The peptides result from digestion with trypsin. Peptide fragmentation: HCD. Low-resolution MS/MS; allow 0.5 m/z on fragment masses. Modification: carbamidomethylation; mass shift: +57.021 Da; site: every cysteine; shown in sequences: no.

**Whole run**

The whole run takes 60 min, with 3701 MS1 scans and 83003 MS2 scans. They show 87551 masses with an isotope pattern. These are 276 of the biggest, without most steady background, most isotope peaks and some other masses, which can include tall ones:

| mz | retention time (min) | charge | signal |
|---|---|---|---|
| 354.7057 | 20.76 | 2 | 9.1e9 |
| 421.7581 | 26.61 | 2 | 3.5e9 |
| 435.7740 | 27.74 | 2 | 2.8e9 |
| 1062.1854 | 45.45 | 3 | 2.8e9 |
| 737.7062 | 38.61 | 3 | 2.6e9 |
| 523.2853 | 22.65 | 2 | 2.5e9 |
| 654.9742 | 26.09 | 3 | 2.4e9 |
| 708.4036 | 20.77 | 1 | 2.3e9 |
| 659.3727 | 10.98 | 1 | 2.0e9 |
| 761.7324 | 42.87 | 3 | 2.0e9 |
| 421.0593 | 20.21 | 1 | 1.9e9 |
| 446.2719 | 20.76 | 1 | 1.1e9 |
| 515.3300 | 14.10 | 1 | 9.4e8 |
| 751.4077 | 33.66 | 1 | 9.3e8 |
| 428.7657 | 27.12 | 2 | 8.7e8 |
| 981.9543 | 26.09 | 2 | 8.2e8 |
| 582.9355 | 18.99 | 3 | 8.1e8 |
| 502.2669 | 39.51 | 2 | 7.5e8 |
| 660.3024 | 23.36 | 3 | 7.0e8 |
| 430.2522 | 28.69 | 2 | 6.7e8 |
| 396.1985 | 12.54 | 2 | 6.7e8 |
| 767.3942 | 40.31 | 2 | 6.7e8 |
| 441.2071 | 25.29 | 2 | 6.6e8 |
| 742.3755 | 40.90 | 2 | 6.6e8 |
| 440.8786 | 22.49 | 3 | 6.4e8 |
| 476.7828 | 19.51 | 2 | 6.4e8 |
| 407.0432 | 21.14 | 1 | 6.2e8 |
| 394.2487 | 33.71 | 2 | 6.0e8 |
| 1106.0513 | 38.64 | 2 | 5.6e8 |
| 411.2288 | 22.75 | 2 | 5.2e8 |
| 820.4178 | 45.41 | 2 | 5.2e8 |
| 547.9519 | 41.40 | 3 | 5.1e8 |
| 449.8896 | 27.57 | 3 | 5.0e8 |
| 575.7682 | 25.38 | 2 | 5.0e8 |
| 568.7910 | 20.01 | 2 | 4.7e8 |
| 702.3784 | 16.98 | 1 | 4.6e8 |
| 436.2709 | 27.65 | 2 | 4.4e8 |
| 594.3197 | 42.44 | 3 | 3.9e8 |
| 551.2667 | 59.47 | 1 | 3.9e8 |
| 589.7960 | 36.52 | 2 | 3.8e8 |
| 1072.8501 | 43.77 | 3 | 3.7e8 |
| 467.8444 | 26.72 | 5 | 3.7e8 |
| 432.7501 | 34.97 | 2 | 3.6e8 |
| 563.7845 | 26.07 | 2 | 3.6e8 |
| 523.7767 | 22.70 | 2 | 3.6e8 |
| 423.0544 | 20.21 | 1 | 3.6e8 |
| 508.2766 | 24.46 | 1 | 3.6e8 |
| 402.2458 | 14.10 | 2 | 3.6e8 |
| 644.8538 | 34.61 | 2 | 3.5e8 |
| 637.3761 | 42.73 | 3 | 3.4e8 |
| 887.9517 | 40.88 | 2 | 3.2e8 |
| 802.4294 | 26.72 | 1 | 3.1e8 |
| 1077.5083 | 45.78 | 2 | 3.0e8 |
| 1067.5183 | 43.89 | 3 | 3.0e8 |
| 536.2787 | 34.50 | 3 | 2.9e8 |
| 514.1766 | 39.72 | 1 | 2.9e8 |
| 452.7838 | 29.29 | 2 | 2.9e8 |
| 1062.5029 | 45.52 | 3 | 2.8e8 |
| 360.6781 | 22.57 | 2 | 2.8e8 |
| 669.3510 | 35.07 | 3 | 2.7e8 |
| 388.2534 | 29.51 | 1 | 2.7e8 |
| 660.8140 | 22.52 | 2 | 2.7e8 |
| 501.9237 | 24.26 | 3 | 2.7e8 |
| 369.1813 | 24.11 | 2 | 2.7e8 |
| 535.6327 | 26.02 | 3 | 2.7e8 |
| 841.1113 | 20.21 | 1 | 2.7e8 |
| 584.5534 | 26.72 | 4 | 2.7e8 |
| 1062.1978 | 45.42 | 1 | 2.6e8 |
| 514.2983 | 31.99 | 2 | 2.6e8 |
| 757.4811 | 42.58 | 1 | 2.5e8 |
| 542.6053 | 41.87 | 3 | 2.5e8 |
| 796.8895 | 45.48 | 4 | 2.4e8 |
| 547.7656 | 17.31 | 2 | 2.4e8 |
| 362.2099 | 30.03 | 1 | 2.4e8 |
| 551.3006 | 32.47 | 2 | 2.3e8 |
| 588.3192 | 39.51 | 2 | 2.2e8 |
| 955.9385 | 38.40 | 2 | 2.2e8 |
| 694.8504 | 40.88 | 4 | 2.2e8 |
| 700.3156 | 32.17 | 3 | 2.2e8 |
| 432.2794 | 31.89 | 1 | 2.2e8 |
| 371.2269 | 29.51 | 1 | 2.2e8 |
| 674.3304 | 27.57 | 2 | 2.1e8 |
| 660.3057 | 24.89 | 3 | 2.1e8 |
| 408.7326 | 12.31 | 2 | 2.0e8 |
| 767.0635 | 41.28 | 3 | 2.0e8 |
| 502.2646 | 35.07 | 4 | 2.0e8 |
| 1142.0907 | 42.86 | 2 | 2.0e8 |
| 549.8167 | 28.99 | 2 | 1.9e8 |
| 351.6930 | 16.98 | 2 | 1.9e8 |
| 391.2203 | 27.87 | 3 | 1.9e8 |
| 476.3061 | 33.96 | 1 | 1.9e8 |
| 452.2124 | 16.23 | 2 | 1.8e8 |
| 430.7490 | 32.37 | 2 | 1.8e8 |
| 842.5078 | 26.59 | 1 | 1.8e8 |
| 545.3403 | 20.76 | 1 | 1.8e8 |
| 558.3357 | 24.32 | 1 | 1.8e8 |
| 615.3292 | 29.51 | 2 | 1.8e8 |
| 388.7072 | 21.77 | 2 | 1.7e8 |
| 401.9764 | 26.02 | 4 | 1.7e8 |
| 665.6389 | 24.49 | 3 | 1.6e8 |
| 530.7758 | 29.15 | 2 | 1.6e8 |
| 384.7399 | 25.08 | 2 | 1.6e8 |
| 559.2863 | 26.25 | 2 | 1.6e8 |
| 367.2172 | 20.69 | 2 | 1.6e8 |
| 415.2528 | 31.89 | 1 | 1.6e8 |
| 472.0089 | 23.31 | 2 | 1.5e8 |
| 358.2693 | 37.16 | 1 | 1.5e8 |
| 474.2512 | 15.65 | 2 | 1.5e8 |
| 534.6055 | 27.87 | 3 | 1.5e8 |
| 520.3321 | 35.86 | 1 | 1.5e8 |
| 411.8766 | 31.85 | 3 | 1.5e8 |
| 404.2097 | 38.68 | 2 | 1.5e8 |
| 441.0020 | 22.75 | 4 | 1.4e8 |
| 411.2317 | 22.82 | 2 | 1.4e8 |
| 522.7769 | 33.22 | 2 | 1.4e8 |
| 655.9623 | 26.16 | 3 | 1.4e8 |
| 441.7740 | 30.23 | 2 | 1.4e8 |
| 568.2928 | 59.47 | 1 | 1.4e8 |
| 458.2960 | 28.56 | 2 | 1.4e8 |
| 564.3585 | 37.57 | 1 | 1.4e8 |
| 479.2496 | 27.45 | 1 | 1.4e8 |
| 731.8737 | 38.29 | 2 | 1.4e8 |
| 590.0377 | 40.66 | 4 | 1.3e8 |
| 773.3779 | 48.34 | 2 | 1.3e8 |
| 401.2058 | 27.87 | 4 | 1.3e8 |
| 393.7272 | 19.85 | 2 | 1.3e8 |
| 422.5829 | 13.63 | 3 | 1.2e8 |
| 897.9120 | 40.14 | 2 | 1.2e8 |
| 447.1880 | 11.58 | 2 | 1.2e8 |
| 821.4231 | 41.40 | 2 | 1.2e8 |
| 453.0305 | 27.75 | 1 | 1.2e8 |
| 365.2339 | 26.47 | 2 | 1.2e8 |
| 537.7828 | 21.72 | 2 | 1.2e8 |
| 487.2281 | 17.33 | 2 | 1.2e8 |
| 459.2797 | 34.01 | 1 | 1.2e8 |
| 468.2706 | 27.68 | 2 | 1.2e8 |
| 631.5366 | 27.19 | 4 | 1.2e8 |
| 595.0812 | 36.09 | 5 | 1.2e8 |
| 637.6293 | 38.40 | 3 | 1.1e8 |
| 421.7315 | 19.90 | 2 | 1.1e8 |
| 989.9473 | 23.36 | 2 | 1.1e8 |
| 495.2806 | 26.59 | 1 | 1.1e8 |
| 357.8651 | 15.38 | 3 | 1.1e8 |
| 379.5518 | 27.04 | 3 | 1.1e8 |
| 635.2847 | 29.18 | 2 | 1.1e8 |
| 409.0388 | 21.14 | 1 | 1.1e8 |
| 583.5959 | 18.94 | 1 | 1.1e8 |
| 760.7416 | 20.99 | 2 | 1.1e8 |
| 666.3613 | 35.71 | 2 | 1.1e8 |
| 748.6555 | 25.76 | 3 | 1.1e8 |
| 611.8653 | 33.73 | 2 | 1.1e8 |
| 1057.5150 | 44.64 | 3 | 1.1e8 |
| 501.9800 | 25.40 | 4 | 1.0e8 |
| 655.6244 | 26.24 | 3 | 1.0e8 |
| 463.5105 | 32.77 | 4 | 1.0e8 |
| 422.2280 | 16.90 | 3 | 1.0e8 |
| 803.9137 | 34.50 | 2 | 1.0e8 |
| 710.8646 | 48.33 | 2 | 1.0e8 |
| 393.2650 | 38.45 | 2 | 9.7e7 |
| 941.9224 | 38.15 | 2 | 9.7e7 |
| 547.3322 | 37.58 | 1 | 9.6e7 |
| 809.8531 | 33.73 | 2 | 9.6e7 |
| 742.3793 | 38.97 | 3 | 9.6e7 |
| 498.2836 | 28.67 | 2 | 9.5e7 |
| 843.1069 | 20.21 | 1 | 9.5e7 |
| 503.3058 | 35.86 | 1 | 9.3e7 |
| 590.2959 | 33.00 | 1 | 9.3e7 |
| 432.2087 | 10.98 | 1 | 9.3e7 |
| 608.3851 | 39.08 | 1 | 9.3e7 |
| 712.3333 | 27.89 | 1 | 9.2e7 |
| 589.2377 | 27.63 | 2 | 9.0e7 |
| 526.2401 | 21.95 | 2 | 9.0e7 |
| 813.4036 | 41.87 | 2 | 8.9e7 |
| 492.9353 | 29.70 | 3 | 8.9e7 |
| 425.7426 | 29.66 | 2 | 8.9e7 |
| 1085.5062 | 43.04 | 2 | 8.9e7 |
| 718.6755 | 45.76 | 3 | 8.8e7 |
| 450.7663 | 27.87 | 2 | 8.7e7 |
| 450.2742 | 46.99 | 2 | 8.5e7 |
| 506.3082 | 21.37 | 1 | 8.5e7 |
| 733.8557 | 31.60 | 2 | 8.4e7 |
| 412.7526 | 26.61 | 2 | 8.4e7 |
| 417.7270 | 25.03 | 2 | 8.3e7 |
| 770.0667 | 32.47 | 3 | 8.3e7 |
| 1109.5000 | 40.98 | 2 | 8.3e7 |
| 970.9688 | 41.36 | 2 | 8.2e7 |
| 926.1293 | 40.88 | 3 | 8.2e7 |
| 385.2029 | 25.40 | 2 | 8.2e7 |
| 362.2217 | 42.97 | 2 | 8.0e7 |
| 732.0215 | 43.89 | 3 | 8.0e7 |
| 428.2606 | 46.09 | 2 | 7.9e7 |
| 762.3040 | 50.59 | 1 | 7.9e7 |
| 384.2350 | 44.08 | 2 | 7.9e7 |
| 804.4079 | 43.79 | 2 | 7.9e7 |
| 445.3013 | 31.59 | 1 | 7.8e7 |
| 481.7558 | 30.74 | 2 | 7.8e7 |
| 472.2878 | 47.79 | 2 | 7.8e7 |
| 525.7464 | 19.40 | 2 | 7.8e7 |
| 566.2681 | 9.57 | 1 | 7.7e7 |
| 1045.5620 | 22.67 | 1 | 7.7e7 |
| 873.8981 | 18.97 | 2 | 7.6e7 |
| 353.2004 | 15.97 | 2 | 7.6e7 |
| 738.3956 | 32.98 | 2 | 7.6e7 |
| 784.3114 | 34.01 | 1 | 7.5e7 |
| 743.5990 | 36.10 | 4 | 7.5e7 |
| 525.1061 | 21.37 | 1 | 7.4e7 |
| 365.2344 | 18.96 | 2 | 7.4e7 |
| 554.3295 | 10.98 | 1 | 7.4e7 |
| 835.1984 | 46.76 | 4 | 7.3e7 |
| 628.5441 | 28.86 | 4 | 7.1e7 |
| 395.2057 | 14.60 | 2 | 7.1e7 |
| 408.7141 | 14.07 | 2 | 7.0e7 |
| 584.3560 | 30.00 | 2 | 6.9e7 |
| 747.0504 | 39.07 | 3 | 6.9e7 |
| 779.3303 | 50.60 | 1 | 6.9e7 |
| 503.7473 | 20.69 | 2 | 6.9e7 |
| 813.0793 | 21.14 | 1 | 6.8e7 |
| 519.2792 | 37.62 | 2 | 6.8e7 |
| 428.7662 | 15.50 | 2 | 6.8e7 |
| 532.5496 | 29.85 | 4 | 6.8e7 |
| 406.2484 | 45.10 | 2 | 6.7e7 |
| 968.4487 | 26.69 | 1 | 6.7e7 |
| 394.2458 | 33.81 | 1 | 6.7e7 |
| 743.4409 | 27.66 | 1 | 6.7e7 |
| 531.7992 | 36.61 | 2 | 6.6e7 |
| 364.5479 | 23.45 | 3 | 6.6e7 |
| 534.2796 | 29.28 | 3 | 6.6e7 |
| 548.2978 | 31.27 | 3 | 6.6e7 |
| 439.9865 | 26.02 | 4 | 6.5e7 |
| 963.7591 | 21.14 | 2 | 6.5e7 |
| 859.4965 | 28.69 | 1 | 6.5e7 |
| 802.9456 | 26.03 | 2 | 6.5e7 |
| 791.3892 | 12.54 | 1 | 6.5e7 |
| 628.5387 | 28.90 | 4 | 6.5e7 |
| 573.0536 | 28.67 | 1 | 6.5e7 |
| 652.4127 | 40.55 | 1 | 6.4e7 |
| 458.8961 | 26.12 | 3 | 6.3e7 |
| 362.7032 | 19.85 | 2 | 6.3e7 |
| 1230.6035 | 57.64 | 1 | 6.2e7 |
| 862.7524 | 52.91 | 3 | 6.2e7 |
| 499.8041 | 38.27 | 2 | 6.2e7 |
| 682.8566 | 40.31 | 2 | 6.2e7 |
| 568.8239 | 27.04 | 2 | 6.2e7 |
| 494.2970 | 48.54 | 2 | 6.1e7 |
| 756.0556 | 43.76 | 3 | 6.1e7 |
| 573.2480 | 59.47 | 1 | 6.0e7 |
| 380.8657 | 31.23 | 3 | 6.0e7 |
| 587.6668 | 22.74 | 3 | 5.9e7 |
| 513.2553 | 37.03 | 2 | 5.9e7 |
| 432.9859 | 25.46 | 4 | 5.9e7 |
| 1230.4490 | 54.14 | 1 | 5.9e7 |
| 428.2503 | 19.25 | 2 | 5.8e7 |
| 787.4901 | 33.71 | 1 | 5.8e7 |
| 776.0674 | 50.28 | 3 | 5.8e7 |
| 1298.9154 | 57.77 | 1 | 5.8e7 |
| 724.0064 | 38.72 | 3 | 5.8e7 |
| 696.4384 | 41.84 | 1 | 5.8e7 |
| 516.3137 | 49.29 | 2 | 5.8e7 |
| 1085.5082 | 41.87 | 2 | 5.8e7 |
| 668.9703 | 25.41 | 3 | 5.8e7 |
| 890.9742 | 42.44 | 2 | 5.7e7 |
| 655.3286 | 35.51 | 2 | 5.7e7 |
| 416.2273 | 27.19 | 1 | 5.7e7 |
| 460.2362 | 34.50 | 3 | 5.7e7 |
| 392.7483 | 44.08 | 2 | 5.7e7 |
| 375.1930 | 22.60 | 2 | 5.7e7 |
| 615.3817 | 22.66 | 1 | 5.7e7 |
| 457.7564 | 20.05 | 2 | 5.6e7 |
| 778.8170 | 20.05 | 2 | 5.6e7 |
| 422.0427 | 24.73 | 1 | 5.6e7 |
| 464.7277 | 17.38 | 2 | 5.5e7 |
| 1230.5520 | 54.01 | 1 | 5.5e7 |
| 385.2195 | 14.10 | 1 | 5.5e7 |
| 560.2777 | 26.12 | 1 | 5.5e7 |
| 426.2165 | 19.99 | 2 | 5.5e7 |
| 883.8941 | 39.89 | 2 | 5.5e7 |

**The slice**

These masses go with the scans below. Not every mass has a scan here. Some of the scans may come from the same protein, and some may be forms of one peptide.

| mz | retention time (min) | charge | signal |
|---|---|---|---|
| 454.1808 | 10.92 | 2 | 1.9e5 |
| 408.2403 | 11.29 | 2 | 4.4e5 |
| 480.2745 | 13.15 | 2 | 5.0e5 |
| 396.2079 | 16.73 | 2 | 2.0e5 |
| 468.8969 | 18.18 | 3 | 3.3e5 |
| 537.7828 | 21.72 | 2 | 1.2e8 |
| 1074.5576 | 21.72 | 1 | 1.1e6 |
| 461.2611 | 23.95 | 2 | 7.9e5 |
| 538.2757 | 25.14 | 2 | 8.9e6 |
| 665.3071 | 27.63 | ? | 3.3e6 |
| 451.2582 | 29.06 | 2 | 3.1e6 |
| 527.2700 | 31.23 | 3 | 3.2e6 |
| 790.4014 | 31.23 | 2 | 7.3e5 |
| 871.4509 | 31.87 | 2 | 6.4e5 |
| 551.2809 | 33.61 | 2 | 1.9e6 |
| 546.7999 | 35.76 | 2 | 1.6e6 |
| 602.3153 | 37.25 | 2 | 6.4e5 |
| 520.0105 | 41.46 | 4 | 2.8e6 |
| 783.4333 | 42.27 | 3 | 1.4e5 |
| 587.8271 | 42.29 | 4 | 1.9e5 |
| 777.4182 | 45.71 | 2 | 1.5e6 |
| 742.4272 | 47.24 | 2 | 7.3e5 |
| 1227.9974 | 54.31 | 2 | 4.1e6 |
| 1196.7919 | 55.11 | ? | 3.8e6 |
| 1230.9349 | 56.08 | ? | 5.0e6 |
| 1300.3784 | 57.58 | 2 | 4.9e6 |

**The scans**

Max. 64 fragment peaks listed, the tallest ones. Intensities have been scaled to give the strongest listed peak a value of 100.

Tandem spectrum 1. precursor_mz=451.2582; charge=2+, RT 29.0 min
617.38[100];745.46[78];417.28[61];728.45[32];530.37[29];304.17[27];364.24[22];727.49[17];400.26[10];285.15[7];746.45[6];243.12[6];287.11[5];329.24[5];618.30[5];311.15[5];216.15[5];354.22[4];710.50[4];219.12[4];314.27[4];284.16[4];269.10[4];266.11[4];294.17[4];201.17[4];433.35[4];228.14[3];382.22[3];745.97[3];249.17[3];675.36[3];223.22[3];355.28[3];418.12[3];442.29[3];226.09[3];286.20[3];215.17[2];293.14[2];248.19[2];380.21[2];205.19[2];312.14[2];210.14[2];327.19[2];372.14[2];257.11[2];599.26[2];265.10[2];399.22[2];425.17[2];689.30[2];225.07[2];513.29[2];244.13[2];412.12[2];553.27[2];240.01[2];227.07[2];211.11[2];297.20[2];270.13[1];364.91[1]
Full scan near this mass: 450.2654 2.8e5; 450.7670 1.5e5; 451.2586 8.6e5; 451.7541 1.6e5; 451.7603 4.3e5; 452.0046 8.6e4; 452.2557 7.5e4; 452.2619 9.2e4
Match: GVQSILQ[Deamidated]R
Estimated confidence: 0.99
Peak assignments: 617.38 (y5); 745.46 (y6); 417.28 (y3); 728.45 (y6-NH3); 530.37 (y4); 304.17 (y2); 364.24 (y6-H2O^2); 727.49 (b7); 400.26 (y3-NH3); 285.15 (b3); 287.11 (y2-NH3); 618.30 (y5 13C); 354.22 (b4-H2O); 418.12 (y3 13C); 372.14 (b4); 399.22 (y3-H2O)

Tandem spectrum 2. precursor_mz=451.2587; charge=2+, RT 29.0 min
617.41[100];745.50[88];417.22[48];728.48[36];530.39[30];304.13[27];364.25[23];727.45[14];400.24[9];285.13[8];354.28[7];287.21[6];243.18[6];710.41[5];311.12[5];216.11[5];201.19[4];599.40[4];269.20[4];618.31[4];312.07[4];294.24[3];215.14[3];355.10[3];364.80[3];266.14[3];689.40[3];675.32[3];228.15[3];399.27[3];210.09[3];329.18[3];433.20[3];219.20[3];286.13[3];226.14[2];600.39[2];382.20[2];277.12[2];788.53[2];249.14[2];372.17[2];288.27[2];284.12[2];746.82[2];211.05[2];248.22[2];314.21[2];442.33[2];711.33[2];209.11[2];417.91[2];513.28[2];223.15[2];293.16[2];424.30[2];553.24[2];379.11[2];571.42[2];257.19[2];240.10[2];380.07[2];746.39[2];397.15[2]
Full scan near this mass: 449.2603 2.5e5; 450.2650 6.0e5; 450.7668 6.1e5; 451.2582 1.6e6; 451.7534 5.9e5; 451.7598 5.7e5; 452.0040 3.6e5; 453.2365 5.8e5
The same precursor as scan 1 and at about the same time. The peaks in common include that scan's b3, b4, b7, y2, y3, y4, y5 and y6.
Match: GVQSILQ[Deamidated]R
Estimated confidence: 0.99
Peak assignments: 617.41 (y5); 745.50 (y6); 417.22 (y3); 728.48 (y6-NH3); 530.39 (y4); 304.13 (y2); 364.25 (y6-H2O^2); 727.45 (b7); 400.24 (y3-NH3); 285.13 (b3); 354.28 (b4-H2O); 287.21 (y2-NH3); 710.41 (b7-NH3); 599.40 (y5-H2O); 618.31 (y5 13C); 399.27 (y3-H2O); 372.17 (b4); 711.33 (b7-NH3 13C); 746.39 (y6 13C)

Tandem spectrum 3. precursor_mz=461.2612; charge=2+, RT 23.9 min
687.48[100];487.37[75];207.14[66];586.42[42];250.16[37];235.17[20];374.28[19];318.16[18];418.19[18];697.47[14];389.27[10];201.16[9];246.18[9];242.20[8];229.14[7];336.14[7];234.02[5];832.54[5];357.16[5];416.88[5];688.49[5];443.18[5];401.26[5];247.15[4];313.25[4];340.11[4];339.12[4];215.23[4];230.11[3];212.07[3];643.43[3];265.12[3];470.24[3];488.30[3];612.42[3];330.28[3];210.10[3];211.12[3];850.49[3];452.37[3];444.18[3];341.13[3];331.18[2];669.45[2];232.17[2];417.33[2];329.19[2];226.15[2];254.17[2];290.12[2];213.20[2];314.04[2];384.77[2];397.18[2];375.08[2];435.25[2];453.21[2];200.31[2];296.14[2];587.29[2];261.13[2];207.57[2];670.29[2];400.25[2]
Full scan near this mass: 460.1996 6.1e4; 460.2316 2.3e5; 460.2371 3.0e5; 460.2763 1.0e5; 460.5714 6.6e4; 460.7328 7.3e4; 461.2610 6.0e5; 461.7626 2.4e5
Match: AYTVIQAR
Estimated confidence: 0.99
Peak assignments: 687.48 (y6); 487.37 (y4); 207.14 (a2); 586.42 (y5); 235.17 (b2); 374.28 (y3); 318.16 (b3-H2O); 246.18 (y2); 229.14 (y2-NH3); 336.14 (b3); 832.54 (y7-H2O); 688.49 (y6 13C); 488.30 (y4 13C); 850.49 (y7); 669.45 (y6-H2O); 375.08 (y3 13C); 435.25 (b4); 587.29 (y5 13C)

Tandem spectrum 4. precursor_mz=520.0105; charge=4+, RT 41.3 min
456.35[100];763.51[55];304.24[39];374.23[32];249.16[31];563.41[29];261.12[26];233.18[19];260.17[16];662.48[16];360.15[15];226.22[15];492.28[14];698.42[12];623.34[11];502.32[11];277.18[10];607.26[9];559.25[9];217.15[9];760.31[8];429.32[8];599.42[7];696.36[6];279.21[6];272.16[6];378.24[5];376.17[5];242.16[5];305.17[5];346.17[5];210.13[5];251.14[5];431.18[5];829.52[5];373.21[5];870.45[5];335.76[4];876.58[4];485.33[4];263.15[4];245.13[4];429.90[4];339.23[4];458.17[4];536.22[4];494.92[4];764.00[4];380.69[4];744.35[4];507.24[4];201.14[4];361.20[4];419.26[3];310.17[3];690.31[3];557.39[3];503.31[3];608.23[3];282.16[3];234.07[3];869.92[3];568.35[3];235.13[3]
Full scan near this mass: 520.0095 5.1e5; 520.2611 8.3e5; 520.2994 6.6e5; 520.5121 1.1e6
Match: LPKPYVMLFDLHGM[Oxidation]DER
Estimated confidence: 0.55
Alternatives: LPKPYVMLFDLH[Oxidation]GMDER (prob. 0.20)
Positional isomers that this scan does not fully resolve.
Peak assignments (first sequence): 304.24 (y2); 698.42 (b6); 623.34 (y5); 559.25 (y9-H2O^2); 760.31 (y6); 599.42 (b5); 829.52 (b7); 339.23 (b3); 494.92 (y8^2); 419.26 (y3); 690.31 (y11^2); 869.92 (y14^2); 568.35 (y9^2)

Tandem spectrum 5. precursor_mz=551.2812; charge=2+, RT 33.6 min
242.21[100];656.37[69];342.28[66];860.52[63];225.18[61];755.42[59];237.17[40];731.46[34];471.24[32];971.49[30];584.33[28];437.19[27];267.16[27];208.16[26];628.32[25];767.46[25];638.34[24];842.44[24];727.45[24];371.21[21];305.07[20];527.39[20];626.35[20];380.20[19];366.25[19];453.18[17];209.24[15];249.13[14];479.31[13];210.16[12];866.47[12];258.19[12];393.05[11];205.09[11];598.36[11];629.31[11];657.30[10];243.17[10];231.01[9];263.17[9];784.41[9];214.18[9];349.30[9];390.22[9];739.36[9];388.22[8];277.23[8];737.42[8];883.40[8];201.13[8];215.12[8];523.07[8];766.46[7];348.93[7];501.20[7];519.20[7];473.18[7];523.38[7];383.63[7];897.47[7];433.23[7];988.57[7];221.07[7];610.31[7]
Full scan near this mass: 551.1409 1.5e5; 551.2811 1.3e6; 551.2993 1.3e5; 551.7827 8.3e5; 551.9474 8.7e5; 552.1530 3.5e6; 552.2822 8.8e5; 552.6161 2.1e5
Match: LQEFLQ[Deamidated]HVS
Estimated confidence: 0.98
Peak assignments: 242.21 (b2); 342.28 (y3); 860.52 (y7); 225.18 (b2-NH3); 731.46 (y6); 471.24 (y4); 971.49 (y8-NH3); 584.33 (y5); 842.44 (y7-H2O); 371.21 (b3); 366.25 (y6^2); 205.09 (y2); 214.18 (a2); 501.20 (b4-NH3); 897.47 (b7); 988.57 (y8)

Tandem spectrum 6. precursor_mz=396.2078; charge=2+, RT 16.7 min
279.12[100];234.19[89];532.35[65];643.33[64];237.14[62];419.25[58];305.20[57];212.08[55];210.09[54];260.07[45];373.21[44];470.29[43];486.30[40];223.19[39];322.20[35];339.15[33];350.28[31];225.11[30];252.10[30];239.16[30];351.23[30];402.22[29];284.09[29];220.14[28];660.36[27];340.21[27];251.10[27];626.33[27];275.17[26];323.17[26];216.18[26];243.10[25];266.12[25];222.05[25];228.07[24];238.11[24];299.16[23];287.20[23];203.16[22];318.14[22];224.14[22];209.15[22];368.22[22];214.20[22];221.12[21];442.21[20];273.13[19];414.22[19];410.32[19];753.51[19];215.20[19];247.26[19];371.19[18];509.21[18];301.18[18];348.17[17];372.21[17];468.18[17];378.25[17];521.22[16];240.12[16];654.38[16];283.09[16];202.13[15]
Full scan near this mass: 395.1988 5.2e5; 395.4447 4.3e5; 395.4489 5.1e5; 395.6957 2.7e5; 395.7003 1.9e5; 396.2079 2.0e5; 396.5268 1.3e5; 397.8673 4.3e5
Match: MQINASK
Estimated confidence: 0.98
Peak assignments: 234.19 (y2); 532.35 (y5); 419.25 (y4); 305.20 (y3); 210.09 (y4^2); 260.07 (b2); 373.21 (b3); 402.22 (y4-NH3); 660.36 (y6); 216.18 (y2-H2O); 243.10 (b2-NH3); 287.20 (y3-H2O)

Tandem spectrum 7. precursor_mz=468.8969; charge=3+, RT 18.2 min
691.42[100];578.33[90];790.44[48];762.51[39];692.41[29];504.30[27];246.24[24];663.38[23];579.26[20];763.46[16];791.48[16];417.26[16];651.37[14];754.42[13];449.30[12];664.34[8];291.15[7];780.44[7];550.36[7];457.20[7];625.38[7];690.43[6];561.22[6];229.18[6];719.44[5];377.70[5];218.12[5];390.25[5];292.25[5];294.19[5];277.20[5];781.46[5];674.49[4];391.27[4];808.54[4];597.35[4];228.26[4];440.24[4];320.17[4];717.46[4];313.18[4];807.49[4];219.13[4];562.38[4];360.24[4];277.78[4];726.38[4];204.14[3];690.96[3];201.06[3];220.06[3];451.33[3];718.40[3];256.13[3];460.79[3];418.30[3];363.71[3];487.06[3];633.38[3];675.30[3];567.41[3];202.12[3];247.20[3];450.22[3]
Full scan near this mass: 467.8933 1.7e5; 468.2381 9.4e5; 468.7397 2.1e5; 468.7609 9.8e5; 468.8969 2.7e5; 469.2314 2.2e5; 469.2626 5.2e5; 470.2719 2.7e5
Match: HRYPAEFSGGQR
Estimated confidence: 0.99
Peak assignments: 504.30 (y5); 417.26 (y4); 651.37 (y6); 754.42 (b6); 780.44 (y7); 457.20 (b3); 625.38 (b5); 377.70 (b6^2); 294.19 (b2); 277.20 (b2-NH3); 781.46 (y7 13C); 440.24 (b3-NH3); 360.24 (y3); 418.30 (y4 13C)

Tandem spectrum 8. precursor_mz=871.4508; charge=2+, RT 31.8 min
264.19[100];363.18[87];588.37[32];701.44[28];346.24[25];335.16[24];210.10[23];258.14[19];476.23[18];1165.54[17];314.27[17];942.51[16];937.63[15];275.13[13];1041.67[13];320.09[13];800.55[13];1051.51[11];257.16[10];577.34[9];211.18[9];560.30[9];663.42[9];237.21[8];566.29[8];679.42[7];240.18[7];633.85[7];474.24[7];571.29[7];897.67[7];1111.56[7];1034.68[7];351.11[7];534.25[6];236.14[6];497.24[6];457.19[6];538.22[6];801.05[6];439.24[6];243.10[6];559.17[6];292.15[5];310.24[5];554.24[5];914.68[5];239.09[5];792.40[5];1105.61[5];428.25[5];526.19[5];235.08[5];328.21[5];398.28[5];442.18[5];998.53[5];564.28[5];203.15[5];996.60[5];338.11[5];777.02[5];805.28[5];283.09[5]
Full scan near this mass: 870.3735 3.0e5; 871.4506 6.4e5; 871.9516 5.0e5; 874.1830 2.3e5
Match: [Carbamyl]-GYVLTNNHVINQAQK
Estimated confidence: 0.90
Peak assignments: 264.19 (b2); 363.18 (b3); 588.37 (y5); 701.44 (y6); 346.24 (y3); 335.16 (a3); 258.14 (y2-NH3); 476.23 (b4); 1165.54 (y10); 942.51 (b8); 937.63 (y8); 275.13 (y2); 1041.67 (b9); 800.55 (y7); 1051.51 (y9); 257.16 (y2-H2O); 577.34 (b5); 663.42 (a6); 633.85 (y11^2); 474.24 (y4); 571.29 (y5-NH3); 1034.68 (y9-NH3); 236.14 (a2); 457.19 (y4-NH3); 328.21 (y3-H2O); 805.28 (b7)

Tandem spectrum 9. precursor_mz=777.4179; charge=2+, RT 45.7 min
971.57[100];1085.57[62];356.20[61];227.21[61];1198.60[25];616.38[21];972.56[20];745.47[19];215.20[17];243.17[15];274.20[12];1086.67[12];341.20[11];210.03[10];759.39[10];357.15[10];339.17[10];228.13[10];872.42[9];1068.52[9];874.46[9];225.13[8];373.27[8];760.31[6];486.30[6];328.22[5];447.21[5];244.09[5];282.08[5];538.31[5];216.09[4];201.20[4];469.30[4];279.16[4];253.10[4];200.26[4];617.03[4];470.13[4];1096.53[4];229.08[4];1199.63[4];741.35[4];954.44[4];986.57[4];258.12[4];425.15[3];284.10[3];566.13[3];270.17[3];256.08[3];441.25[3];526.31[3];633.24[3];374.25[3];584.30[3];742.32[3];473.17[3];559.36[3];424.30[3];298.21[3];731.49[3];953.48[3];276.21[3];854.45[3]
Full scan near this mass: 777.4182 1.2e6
Match: IIEINPEEGWVRV
Estimated confidence: 0.99
Peak assignments: 971.57 (y8); 1085.57 (y9); 356.20 (b3); 227.21 (b2); 1198.60 (y10); 616.38 (y5); 972.56 (y8 13C); 745.47 (y6); 274.20 (y2); 1086.67 (y9 13C); 357.15 (b3 13C); 339.17 (b3-NH3); 1068.52 (y9-NH3); 874.46 (y7); 373.27 (y3); 486.30 (y8^2); 328.22 (a3); 469.30 (b4); 1199.63 (y10 13C); 954.44 (y8-NH3); 441.25 (a4); 559.36 (y4); 953.48 (y8-H2O)

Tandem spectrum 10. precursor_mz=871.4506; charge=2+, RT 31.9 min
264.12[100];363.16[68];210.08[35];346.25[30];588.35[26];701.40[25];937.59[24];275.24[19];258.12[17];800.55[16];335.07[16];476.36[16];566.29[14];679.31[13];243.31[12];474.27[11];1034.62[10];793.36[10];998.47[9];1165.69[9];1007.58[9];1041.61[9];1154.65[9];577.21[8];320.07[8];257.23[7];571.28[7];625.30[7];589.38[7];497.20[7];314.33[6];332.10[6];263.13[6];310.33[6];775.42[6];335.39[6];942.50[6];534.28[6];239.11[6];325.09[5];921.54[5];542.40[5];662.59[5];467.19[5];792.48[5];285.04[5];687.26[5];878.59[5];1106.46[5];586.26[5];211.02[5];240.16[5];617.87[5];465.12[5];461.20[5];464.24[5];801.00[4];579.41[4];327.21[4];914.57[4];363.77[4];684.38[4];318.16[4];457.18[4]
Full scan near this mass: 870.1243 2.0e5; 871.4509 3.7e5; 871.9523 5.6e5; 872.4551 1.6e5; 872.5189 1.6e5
The same precursor as scan 8 and at about the same time. Recurring here: that scan's y2, y3, y4, y5, y6, y7, y8 and y10.
Match: [Carbamyl]-GYVLTNNHVINQAQK
Estimated confidence: 0.90
Peak assignments: 264.12 (b2); 363.16 (b3); 346.25 (y3); 588.35 (y5); 701.40 (y6); 937.59 (y8); 275.24 (y2); 258.12 (y2-NH3); 800.55 (y7); 335.07 (a3); 476.36 (b4); 474.27 (y4); 1034.62 (y9-NH3); 1165.69 (y10); 1041.61 (b9); 1154.65 (b10); 577.21 (b5); 257.23 (y2-H2O); 571.28 (y5-NH3); 589.38 (y5 13C); 942.50 (b8); 684.38 (y6-NH3)

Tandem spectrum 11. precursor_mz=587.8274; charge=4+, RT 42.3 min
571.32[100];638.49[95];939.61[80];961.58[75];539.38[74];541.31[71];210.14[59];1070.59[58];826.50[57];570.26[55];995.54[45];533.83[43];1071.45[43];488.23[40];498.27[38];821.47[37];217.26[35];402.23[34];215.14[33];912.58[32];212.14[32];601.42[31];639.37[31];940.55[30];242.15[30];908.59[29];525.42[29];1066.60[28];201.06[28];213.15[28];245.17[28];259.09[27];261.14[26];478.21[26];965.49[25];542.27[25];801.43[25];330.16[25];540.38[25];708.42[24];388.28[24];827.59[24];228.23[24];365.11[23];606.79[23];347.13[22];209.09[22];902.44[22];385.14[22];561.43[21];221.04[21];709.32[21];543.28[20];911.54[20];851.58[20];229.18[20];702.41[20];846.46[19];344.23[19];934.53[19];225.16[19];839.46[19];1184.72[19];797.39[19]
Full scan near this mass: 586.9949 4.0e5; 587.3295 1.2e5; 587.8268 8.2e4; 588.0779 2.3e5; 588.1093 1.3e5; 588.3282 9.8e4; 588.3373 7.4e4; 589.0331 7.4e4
Match: LAALRDEGIMLVASGNVVHNLR
Estimated confidence: 0.99
Peak assignments: 638.49 (y5); 939.61 (b9); 539.38 (y4); 1070.59 (b10); 826.50 (b8); 995.54 (y9); 533.83 (y10^2); 1071.45 (b10 13C); 498.27 (y9^2); 402.23 (y3); 912.58 (y17^2); 639.37 (y5 13C); 940.55 (b9 13C); 908.59 (y8); 525.42 (b5); 1066.60 (y10); 540.38 (y4 13C); 827.59 (b8 13C); 228.23 (a3); 911.54 (a9); 851.58 (y7)

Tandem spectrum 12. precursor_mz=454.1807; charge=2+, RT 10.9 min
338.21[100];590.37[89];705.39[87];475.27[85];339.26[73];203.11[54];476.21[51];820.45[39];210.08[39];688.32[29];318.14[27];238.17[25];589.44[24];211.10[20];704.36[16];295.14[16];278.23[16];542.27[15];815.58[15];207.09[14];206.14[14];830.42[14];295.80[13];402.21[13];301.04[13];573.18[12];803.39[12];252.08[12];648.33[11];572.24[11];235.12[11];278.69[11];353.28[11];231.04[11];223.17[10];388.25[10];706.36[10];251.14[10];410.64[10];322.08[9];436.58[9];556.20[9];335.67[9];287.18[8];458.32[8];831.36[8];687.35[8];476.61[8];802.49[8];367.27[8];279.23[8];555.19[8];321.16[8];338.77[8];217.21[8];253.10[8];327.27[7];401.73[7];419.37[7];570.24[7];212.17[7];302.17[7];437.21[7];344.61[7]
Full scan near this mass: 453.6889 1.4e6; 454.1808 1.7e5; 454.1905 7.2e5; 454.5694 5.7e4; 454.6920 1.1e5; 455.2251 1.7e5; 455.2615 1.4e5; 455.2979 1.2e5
Match: SDDN[Deamidated]HYR
Estimated confidence: 0.98
Peak assignments: 338.21 (y2); 590.37 (y4); 705.39 (y5); 475.27 (y3); 203.11 (b2); 820.45 (y6); 688.32 (y5-NH3); 318.14 (b3); 542.27 (a5); 295.80 (y4^2); 353.28 (y5^2); 706.36 (y5 13C); 687.35 (y5-H2O); 802.49 (y6-H2O); 367.27 (b6^2); 321.16 (y2-NH3); 401.73 (y6-H2O^2); 570.24 (b5)

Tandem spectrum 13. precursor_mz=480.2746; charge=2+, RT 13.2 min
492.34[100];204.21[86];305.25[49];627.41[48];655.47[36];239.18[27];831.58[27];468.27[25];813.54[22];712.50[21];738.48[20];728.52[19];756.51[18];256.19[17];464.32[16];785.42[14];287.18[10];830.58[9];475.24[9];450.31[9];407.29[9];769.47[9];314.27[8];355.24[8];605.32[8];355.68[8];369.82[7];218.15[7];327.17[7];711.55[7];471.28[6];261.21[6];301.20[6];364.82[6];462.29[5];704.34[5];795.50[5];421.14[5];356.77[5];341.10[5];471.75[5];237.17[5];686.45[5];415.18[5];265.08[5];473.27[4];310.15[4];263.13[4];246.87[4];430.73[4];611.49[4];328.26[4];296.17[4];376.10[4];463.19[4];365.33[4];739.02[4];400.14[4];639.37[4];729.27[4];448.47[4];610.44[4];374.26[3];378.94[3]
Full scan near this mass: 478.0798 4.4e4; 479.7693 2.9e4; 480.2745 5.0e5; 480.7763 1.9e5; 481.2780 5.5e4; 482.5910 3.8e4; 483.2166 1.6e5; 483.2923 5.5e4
Match: VRVHYTGK
Estimated confidence: 0.99
Peak assignments: 492.34 (b4); 204.21 (y2); 305.25 (y3); 627.41 (a5); 655.47 (b5); 239.18 (b2-NH3); 468.27 (y4); 813.54 (b7); 738.48 (b6-H2O); 756.51 (b6); 256.19 (b2); 464.32 (a4); 287.18 (y3-H2O); 475.24 (b4-NH3); 450.31 (y4-H2O); 407.29 (b7^2); 355.24 (b3); 605.32 (y5); 704.34 (y6); 795.50 (b7-H2O); 686.45 (y6-H2O)

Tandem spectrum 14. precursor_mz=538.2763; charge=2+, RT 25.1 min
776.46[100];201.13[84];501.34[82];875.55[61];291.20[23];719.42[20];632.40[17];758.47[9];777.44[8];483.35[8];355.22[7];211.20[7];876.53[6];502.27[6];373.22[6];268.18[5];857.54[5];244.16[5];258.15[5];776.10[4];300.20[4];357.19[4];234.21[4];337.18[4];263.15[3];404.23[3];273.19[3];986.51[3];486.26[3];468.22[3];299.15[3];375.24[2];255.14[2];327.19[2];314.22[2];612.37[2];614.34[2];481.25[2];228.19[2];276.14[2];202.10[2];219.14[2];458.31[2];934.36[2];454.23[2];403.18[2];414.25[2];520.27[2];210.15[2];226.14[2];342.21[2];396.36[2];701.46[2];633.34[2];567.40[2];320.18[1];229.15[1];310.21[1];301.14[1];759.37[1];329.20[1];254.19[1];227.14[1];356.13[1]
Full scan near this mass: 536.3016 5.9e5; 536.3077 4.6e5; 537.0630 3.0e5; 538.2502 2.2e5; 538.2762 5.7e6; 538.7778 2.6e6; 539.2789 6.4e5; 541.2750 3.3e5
Match: AQ[Deamidated]VGTMPVGSK
Estimated confidence: 0.85
Peak assignments: 776.46 (y8); 201.13 (b2); 875.55 (y9); 291.20 (y3); 719.42 (y7); 758.47 (y8-H2O); 777.44 (y8 13C); 876.53 (y9 13C); 373.22 (y4-NH3); 857.54 (y9-H2O); 244.16 (y5^2); 300.20 (b3); 357.19 (b4); 234.21 (y2); 273.19 (y3-H2O); 986.51 (y10-H2O)

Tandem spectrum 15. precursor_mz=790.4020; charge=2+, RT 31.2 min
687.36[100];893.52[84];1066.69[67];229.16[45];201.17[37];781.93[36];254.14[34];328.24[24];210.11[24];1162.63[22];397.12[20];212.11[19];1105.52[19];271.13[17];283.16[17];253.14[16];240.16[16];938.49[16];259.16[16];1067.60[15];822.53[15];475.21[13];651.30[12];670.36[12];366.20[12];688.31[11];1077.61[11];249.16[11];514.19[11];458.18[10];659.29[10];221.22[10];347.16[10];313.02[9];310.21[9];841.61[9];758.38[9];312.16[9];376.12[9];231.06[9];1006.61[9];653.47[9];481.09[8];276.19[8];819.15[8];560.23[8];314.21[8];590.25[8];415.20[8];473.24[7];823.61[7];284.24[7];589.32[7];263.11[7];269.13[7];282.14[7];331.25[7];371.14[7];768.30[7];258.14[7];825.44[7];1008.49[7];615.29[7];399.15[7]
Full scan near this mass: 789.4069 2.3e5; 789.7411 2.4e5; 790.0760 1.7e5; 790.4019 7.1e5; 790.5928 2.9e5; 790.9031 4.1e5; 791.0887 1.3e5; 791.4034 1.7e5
Match: NRFGPDAFTVQATR
Estimated confidence: 0.99
Peak assignments: 687.36 (b6); 893.52 (y8); 254.14 (b2-NH3); 1162.63 (y11); 1105.52 (y10 or b10); 271.13 (b2); 253.14 (b2-H2O); 259.16 (y2-NH3); 822.53 (y7); 475.21 (y4 or b4); 670.36 (b6-NH3); 688.31 (b6 13C); 458.18 (b4-NH3 or y4-NH3); 659.29 (a6); 347.16 (y3); 758.38 (b7); 276.19 (y2); 823.61 (y7 13C); 258.14 (y2-H2O); 1008.49 (y9)

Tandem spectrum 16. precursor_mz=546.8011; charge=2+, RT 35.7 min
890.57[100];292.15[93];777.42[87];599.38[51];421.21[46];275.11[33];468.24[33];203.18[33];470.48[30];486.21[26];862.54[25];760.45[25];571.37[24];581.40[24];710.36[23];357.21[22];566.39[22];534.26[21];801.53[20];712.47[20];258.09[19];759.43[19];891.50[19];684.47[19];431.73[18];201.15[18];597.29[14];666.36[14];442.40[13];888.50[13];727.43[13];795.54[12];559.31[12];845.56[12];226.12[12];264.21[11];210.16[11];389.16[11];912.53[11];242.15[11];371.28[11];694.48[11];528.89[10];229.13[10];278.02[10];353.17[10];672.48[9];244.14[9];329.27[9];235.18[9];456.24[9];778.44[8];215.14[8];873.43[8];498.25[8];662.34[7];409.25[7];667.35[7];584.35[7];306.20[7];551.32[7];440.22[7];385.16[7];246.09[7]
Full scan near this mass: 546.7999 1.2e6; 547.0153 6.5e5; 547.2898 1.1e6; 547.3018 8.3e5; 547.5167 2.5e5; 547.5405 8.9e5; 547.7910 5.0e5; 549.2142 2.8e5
Match: YQELKDIIA
Estimated confidence: 0.99
Peak assignments: 890.57 (b7); 292.15 (b2); 777.42 (b6); 421.21 (b3); 275.11 (b2-NH3); 203.18 (y2); 862.54 (a7); 760.45 (b6-NH3); 534.26 (b4); 801.53 (y7); 759.43 (b6-H2O); 891.50 (b7 13C); 559.31 (y5); 264.21 (a2); 912.53 (y8-NH3); 672.48 (y6); 778.44 (b6 13C); 873.43 (b7-NH3); 662.34 (b5)

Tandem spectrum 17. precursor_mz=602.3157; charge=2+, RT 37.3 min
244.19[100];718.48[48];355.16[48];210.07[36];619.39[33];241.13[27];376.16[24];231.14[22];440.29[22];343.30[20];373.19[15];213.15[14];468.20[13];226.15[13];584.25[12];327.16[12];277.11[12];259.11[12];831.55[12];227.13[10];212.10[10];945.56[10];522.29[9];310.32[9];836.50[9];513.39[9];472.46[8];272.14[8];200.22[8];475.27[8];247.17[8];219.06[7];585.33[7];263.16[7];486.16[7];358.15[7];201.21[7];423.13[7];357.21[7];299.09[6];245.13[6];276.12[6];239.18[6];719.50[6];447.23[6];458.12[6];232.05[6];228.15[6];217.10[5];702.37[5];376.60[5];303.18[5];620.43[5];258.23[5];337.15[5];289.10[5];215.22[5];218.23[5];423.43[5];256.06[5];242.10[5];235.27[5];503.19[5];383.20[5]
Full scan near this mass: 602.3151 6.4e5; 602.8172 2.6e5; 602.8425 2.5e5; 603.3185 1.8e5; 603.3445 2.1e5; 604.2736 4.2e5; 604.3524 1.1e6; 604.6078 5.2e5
Match: EENIVFEVPK
Estimated confidence: 0.99
Peak assignments: 244.19 (y2); 718.48 (y6); 355.16 (b3-H2O); 619.39 (y5); 241.13 (b2-H2O); 231.14 (a2); 343.30 (y3); 373.19 (b3); 468.20 (b4-H2O); 226.15 (y2-H2O); 259.11 (b2); 831.55 (y7); 945.56 (y8); 310.32 (y5^2); 472.46 (y4); 585.33 (b5); 486.16 (b4); 719.50 (y6 13C); 620.43 (y5 13C)

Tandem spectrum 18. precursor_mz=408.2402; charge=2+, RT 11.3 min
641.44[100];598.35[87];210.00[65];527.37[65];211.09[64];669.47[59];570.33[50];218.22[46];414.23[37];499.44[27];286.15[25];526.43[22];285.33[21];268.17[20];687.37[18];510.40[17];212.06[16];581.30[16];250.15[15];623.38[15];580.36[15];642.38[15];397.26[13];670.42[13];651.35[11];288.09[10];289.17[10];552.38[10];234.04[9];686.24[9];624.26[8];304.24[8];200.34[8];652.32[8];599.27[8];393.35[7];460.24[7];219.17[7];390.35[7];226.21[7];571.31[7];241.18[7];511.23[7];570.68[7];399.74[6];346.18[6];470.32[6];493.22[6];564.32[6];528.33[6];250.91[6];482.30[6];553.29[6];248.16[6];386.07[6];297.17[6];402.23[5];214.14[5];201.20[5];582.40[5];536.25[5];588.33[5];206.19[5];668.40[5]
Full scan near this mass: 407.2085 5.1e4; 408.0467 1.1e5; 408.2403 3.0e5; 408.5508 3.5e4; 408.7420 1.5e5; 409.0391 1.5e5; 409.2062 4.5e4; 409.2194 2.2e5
Match: QREIAAK
Estimated confidence: 0.85
Peak assignments: 598.35 (b5); 527.37 (b4); 669.47 (b6); 218.22 (y2); 414.23 (b3); 285.33 (b2); 268.17 (b2-NH3); 687.37 (y6); 510.40 (b4-NH3); 581.30 (b5-NH3); 580.36 (b5-H2O); 397.26 (b3-NH3); 651.35 (b6-H2O); 599.27 (b5 13C); 511.23 (b4-NH3 13C); 528.33 (b4 13C); 582.40 (b5-NH3 13C)

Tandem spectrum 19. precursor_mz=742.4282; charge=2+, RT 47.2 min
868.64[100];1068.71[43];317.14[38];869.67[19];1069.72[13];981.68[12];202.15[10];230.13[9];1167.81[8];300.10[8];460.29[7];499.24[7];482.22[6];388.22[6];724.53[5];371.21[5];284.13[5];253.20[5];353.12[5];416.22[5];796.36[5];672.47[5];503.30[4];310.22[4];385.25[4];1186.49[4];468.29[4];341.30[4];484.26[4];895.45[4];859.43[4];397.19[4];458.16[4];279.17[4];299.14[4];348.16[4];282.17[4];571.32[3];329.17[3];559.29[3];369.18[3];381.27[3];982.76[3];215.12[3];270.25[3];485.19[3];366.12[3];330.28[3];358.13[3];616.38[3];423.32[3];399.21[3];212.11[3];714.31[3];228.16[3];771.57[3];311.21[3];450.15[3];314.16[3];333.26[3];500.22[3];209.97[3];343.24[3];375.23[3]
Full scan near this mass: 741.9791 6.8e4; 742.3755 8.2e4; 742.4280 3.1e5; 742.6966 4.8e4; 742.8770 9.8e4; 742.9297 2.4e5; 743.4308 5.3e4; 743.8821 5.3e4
Match: SNDVSLPVLVLTAR
Estimated confidence: 0.99
Peak assignments: 868.64 (y8); 1068.71 (y10); 317.14 (b3); 869.67 (y8 13C); 1069.72 (y10 13C); 981.68 (y9); 202.15 (b2); 1167.81 (y11); 300.10 (b3-NH3); 460.29 (y4); 388.22 (a4); 416.22 (b4); 672.47 (y6); 503.30 (b5); 299.14 (b3-H2O); 982.76 (y9 13C); 616.38 (b6); 399.21 (b4-NH3); 228.16 (y2-H2O); 771.57 (y7)

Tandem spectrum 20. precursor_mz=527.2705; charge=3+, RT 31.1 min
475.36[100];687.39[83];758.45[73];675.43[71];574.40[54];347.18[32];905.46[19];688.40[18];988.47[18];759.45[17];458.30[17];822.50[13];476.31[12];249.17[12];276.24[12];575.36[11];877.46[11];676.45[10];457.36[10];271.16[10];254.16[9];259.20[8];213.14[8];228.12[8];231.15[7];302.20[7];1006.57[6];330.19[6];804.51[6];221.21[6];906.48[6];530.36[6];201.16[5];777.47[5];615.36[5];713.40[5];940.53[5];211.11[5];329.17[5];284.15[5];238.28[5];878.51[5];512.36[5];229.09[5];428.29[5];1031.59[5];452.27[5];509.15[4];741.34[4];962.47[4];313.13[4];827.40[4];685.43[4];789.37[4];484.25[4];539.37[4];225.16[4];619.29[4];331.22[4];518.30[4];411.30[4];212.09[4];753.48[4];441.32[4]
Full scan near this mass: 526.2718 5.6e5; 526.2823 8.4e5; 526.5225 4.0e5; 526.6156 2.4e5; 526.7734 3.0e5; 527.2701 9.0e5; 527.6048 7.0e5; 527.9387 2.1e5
Same neutral mass as scan 15, in a different charge state and at about the same time. Shared peaks include scan 15's b2, b6, b7, y2, y3 and y7.
Match: NRFGPDAFTVQATR
Estimated confidence: 0.99
Peak assignments: 475.36 (y4); 687.39 (b6); 758.45 (b7); 675.43 (y6); 574.40 (y5); 347.18 (y3); 905.46 (b8); 688.40 (b6 13C); 988.47 (b9-H2O); 759.45 (b7 13C); 458.30 (b4-NH3 or y4-NH3); 822.50 (y7); 476.31 (y4 13C); 276.24 (y2); 575.36 (y5 13C); 877.46 (a8); 676.45 (y6 13C); 457.36 (y4-H2O or b4-H2O); 271.16 (b2); 254.16 (b2-NH3); 259.20 (y2-NH3); 1006.57 (b9); 330.19 (y3-NH3); 804.51 (y7-H2O); 906.48 (b8 13C); 741.34 (b7-NH3)

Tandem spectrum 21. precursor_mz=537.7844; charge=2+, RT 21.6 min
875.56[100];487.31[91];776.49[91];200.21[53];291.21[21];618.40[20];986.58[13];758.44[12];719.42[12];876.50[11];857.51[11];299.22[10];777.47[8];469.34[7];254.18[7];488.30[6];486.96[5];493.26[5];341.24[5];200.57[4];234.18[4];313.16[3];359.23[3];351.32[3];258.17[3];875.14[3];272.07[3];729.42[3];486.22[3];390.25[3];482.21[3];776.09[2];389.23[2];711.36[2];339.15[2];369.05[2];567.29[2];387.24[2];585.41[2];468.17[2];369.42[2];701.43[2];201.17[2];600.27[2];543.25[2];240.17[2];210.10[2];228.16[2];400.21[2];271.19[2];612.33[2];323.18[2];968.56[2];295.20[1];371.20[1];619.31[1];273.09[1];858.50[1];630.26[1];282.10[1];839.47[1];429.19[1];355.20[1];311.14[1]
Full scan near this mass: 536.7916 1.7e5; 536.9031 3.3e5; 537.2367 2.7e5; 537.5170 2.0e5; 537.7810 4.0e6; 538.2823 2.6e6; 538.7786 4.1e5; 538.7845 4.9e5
Against scan 14, the neutral mass is about 0.98 Da lighter. Shared peaks include that scan's y2, y3, y7, y8 and y9.
Match: AQVGTMPVGSK
Estimated confidence: 0.99
Peak assignments: 875.56 (y9); 487.31 (y5); 776.49 (y8); 200.21 (b2); 291.21 (y3); 618.40 (y6); 986.58 (y10-NH3); 758.44 (y8-H2O); 719.42 (y7); 876.50 (y9 13C); 857.51 (y9-H2O); 299.22 (b3); 777.47 (y8 13C); 469.34 (y5-H2O); 488.30 (y5 13C); 234.18 (y2); 390.25 (y4); 339.15 (b4-NH3); 619.31 (y6 13C)

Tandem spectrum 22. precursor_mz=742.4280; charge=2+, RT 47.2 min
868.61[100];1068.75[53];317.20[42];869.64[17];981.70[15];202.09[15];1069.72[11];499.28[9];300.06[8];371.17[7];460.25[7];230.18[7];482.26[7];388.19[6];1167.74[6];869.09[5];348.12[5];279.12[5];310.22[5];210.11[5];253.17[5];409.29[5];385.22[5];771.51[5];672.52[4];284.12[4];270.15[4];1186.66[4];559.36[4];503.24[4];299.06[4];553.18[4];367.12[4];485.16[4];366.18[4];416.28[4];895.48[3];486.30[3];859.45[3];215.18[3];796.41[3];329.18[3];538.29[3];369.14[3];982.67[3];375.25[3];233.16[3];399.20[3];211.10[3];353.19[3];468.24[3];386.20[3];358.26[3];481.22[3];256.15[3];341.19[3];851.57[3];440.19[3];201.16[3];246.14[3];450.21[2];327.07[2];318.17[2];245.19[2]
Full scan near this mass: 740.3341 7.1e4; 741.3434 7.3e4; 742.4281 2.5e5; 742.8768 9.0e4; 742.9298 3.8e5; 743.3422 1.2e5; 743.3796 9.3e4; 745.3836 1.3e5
Same precursor as scan 19 and at about the same time. Shared peaks include that scan's b5, y4, y6, y7, y8, y9, y10 and y11.
Match: SNDVSLPVLVLTAR
Estimated confidence: 0.99
Peak assignments: 868.61 (y8); 1068.75 (y10); 317.20 (b3); 981.70 (y9); 202.09 (b2); 1069.72 (y10 13C); 300.06 (b3-NH3); 460.25 (y4); 388.19 (a4); 1167.74 (y11); 771.51 (y7); 672.52 (y6); 559.36 (y5); 503.24 (b5); 299.06 (b3-H2O); 485.16 (b5-H2O); 416.28 (b4); 982.67 (y9 13C); 399.20 (b4-NH3); 851.57 (y8-NH3); 246.14 (y2)

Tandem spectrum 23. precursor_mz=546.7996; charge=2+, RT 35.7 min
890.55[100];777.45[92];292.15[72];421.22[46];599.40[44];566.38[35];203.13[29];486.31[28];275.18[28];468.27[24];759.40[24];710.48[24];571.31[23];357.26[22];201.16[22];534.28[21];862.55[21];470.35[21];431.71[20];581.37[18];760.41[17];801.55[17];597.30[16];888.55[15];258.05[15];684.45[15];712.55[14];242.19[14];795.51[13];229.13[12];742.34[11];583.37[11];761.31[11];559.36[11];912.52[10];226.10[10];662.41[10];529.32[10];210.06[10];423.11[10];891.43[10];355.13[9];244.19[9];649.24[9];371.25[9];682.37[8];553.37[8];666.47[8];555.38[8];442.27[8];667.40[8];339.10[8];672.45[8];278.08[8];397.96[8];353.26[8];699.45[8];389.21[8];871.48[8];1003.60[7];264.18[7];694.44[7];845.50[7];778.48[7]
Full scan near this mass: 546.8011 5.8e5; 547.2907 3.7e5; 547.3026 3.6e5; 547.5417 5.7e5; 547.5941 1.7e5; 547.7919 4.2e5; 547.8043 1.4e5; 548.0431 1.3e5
Same precursor as scan 16 and at about the same time. Recurring here: scan 16's b4, b5, b6, b7, y2, y5, y6 and y7.
Match: YQELKDIIA
Estimated confidence: 0.99
Peak assignments: 890.55 (b7); 777.45 (b6); 292.15 (b2); 421.22 (b3); 203.13 (y2); 275.18 (b2-NH3); 759.40 (b6-H2O); 534.28 (b4); 862.55 (a7); 801.55 (y7); 559.36 (y5); 912.52 (y8-NH3); 662.41 (b5); 891.43 (b7 13C); 672.45 (y6); 389.21 (b6^2); 1003.60 (b8); 264.18 (a2); 778.48 (b6 13C)

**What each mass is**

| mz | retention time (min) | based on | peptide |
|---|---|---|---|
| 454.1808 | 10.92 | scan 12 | SDDN[Deamidated]HYR |
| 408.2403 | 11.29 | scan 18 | QREIAAK |
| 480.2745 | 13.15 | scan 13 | VRVHYTGK |
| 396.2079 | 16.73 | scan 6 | MQINASK |
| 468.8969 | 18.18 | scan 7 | HRYPAEFSGGQR |
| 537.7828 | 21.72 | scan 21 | AQVGTMPVGSK |
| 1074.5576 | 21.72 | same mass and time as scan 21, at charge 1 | AQVGTMPVGSK |
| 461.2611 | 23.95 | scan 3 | AYTVIQAR |
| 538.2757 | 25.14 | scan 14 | AQ[Deamidated]VGTMPVGSK |
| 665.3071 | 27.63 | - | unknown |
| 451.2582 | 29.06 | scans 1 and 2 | GVQSILQ[Deamidated]R |
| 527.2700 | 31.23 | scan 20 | NRFGPDAFTVQATR |
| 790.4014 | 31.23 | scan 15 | NRFGPDAFTVQATR |
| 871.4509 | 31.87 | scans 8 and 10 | [Carbamyl]-GYVLTNNHVINQAQK |
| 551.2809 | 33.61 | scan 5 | LQEFLQ[Deamidated]HVS |
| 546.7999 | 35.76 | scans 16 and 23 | YQELKDIIA |
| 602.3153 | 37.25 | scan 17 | EENIVFEVPK |
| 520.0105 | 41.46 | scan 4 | LPKPYVMLFDLHGM[Oxidation]DER (uncertain) |
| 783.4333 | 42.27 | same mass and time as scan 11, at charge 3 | LAALRDEGIMLVASGNVVHNLR |
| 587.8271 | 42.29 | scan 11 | LAALRDEGIMLVASGNVVHNLR |
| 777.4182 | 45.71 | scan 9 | IIEINPEEGWVRV |
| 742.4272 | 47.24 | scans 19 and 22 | SNDVSLPVLVLTAR |
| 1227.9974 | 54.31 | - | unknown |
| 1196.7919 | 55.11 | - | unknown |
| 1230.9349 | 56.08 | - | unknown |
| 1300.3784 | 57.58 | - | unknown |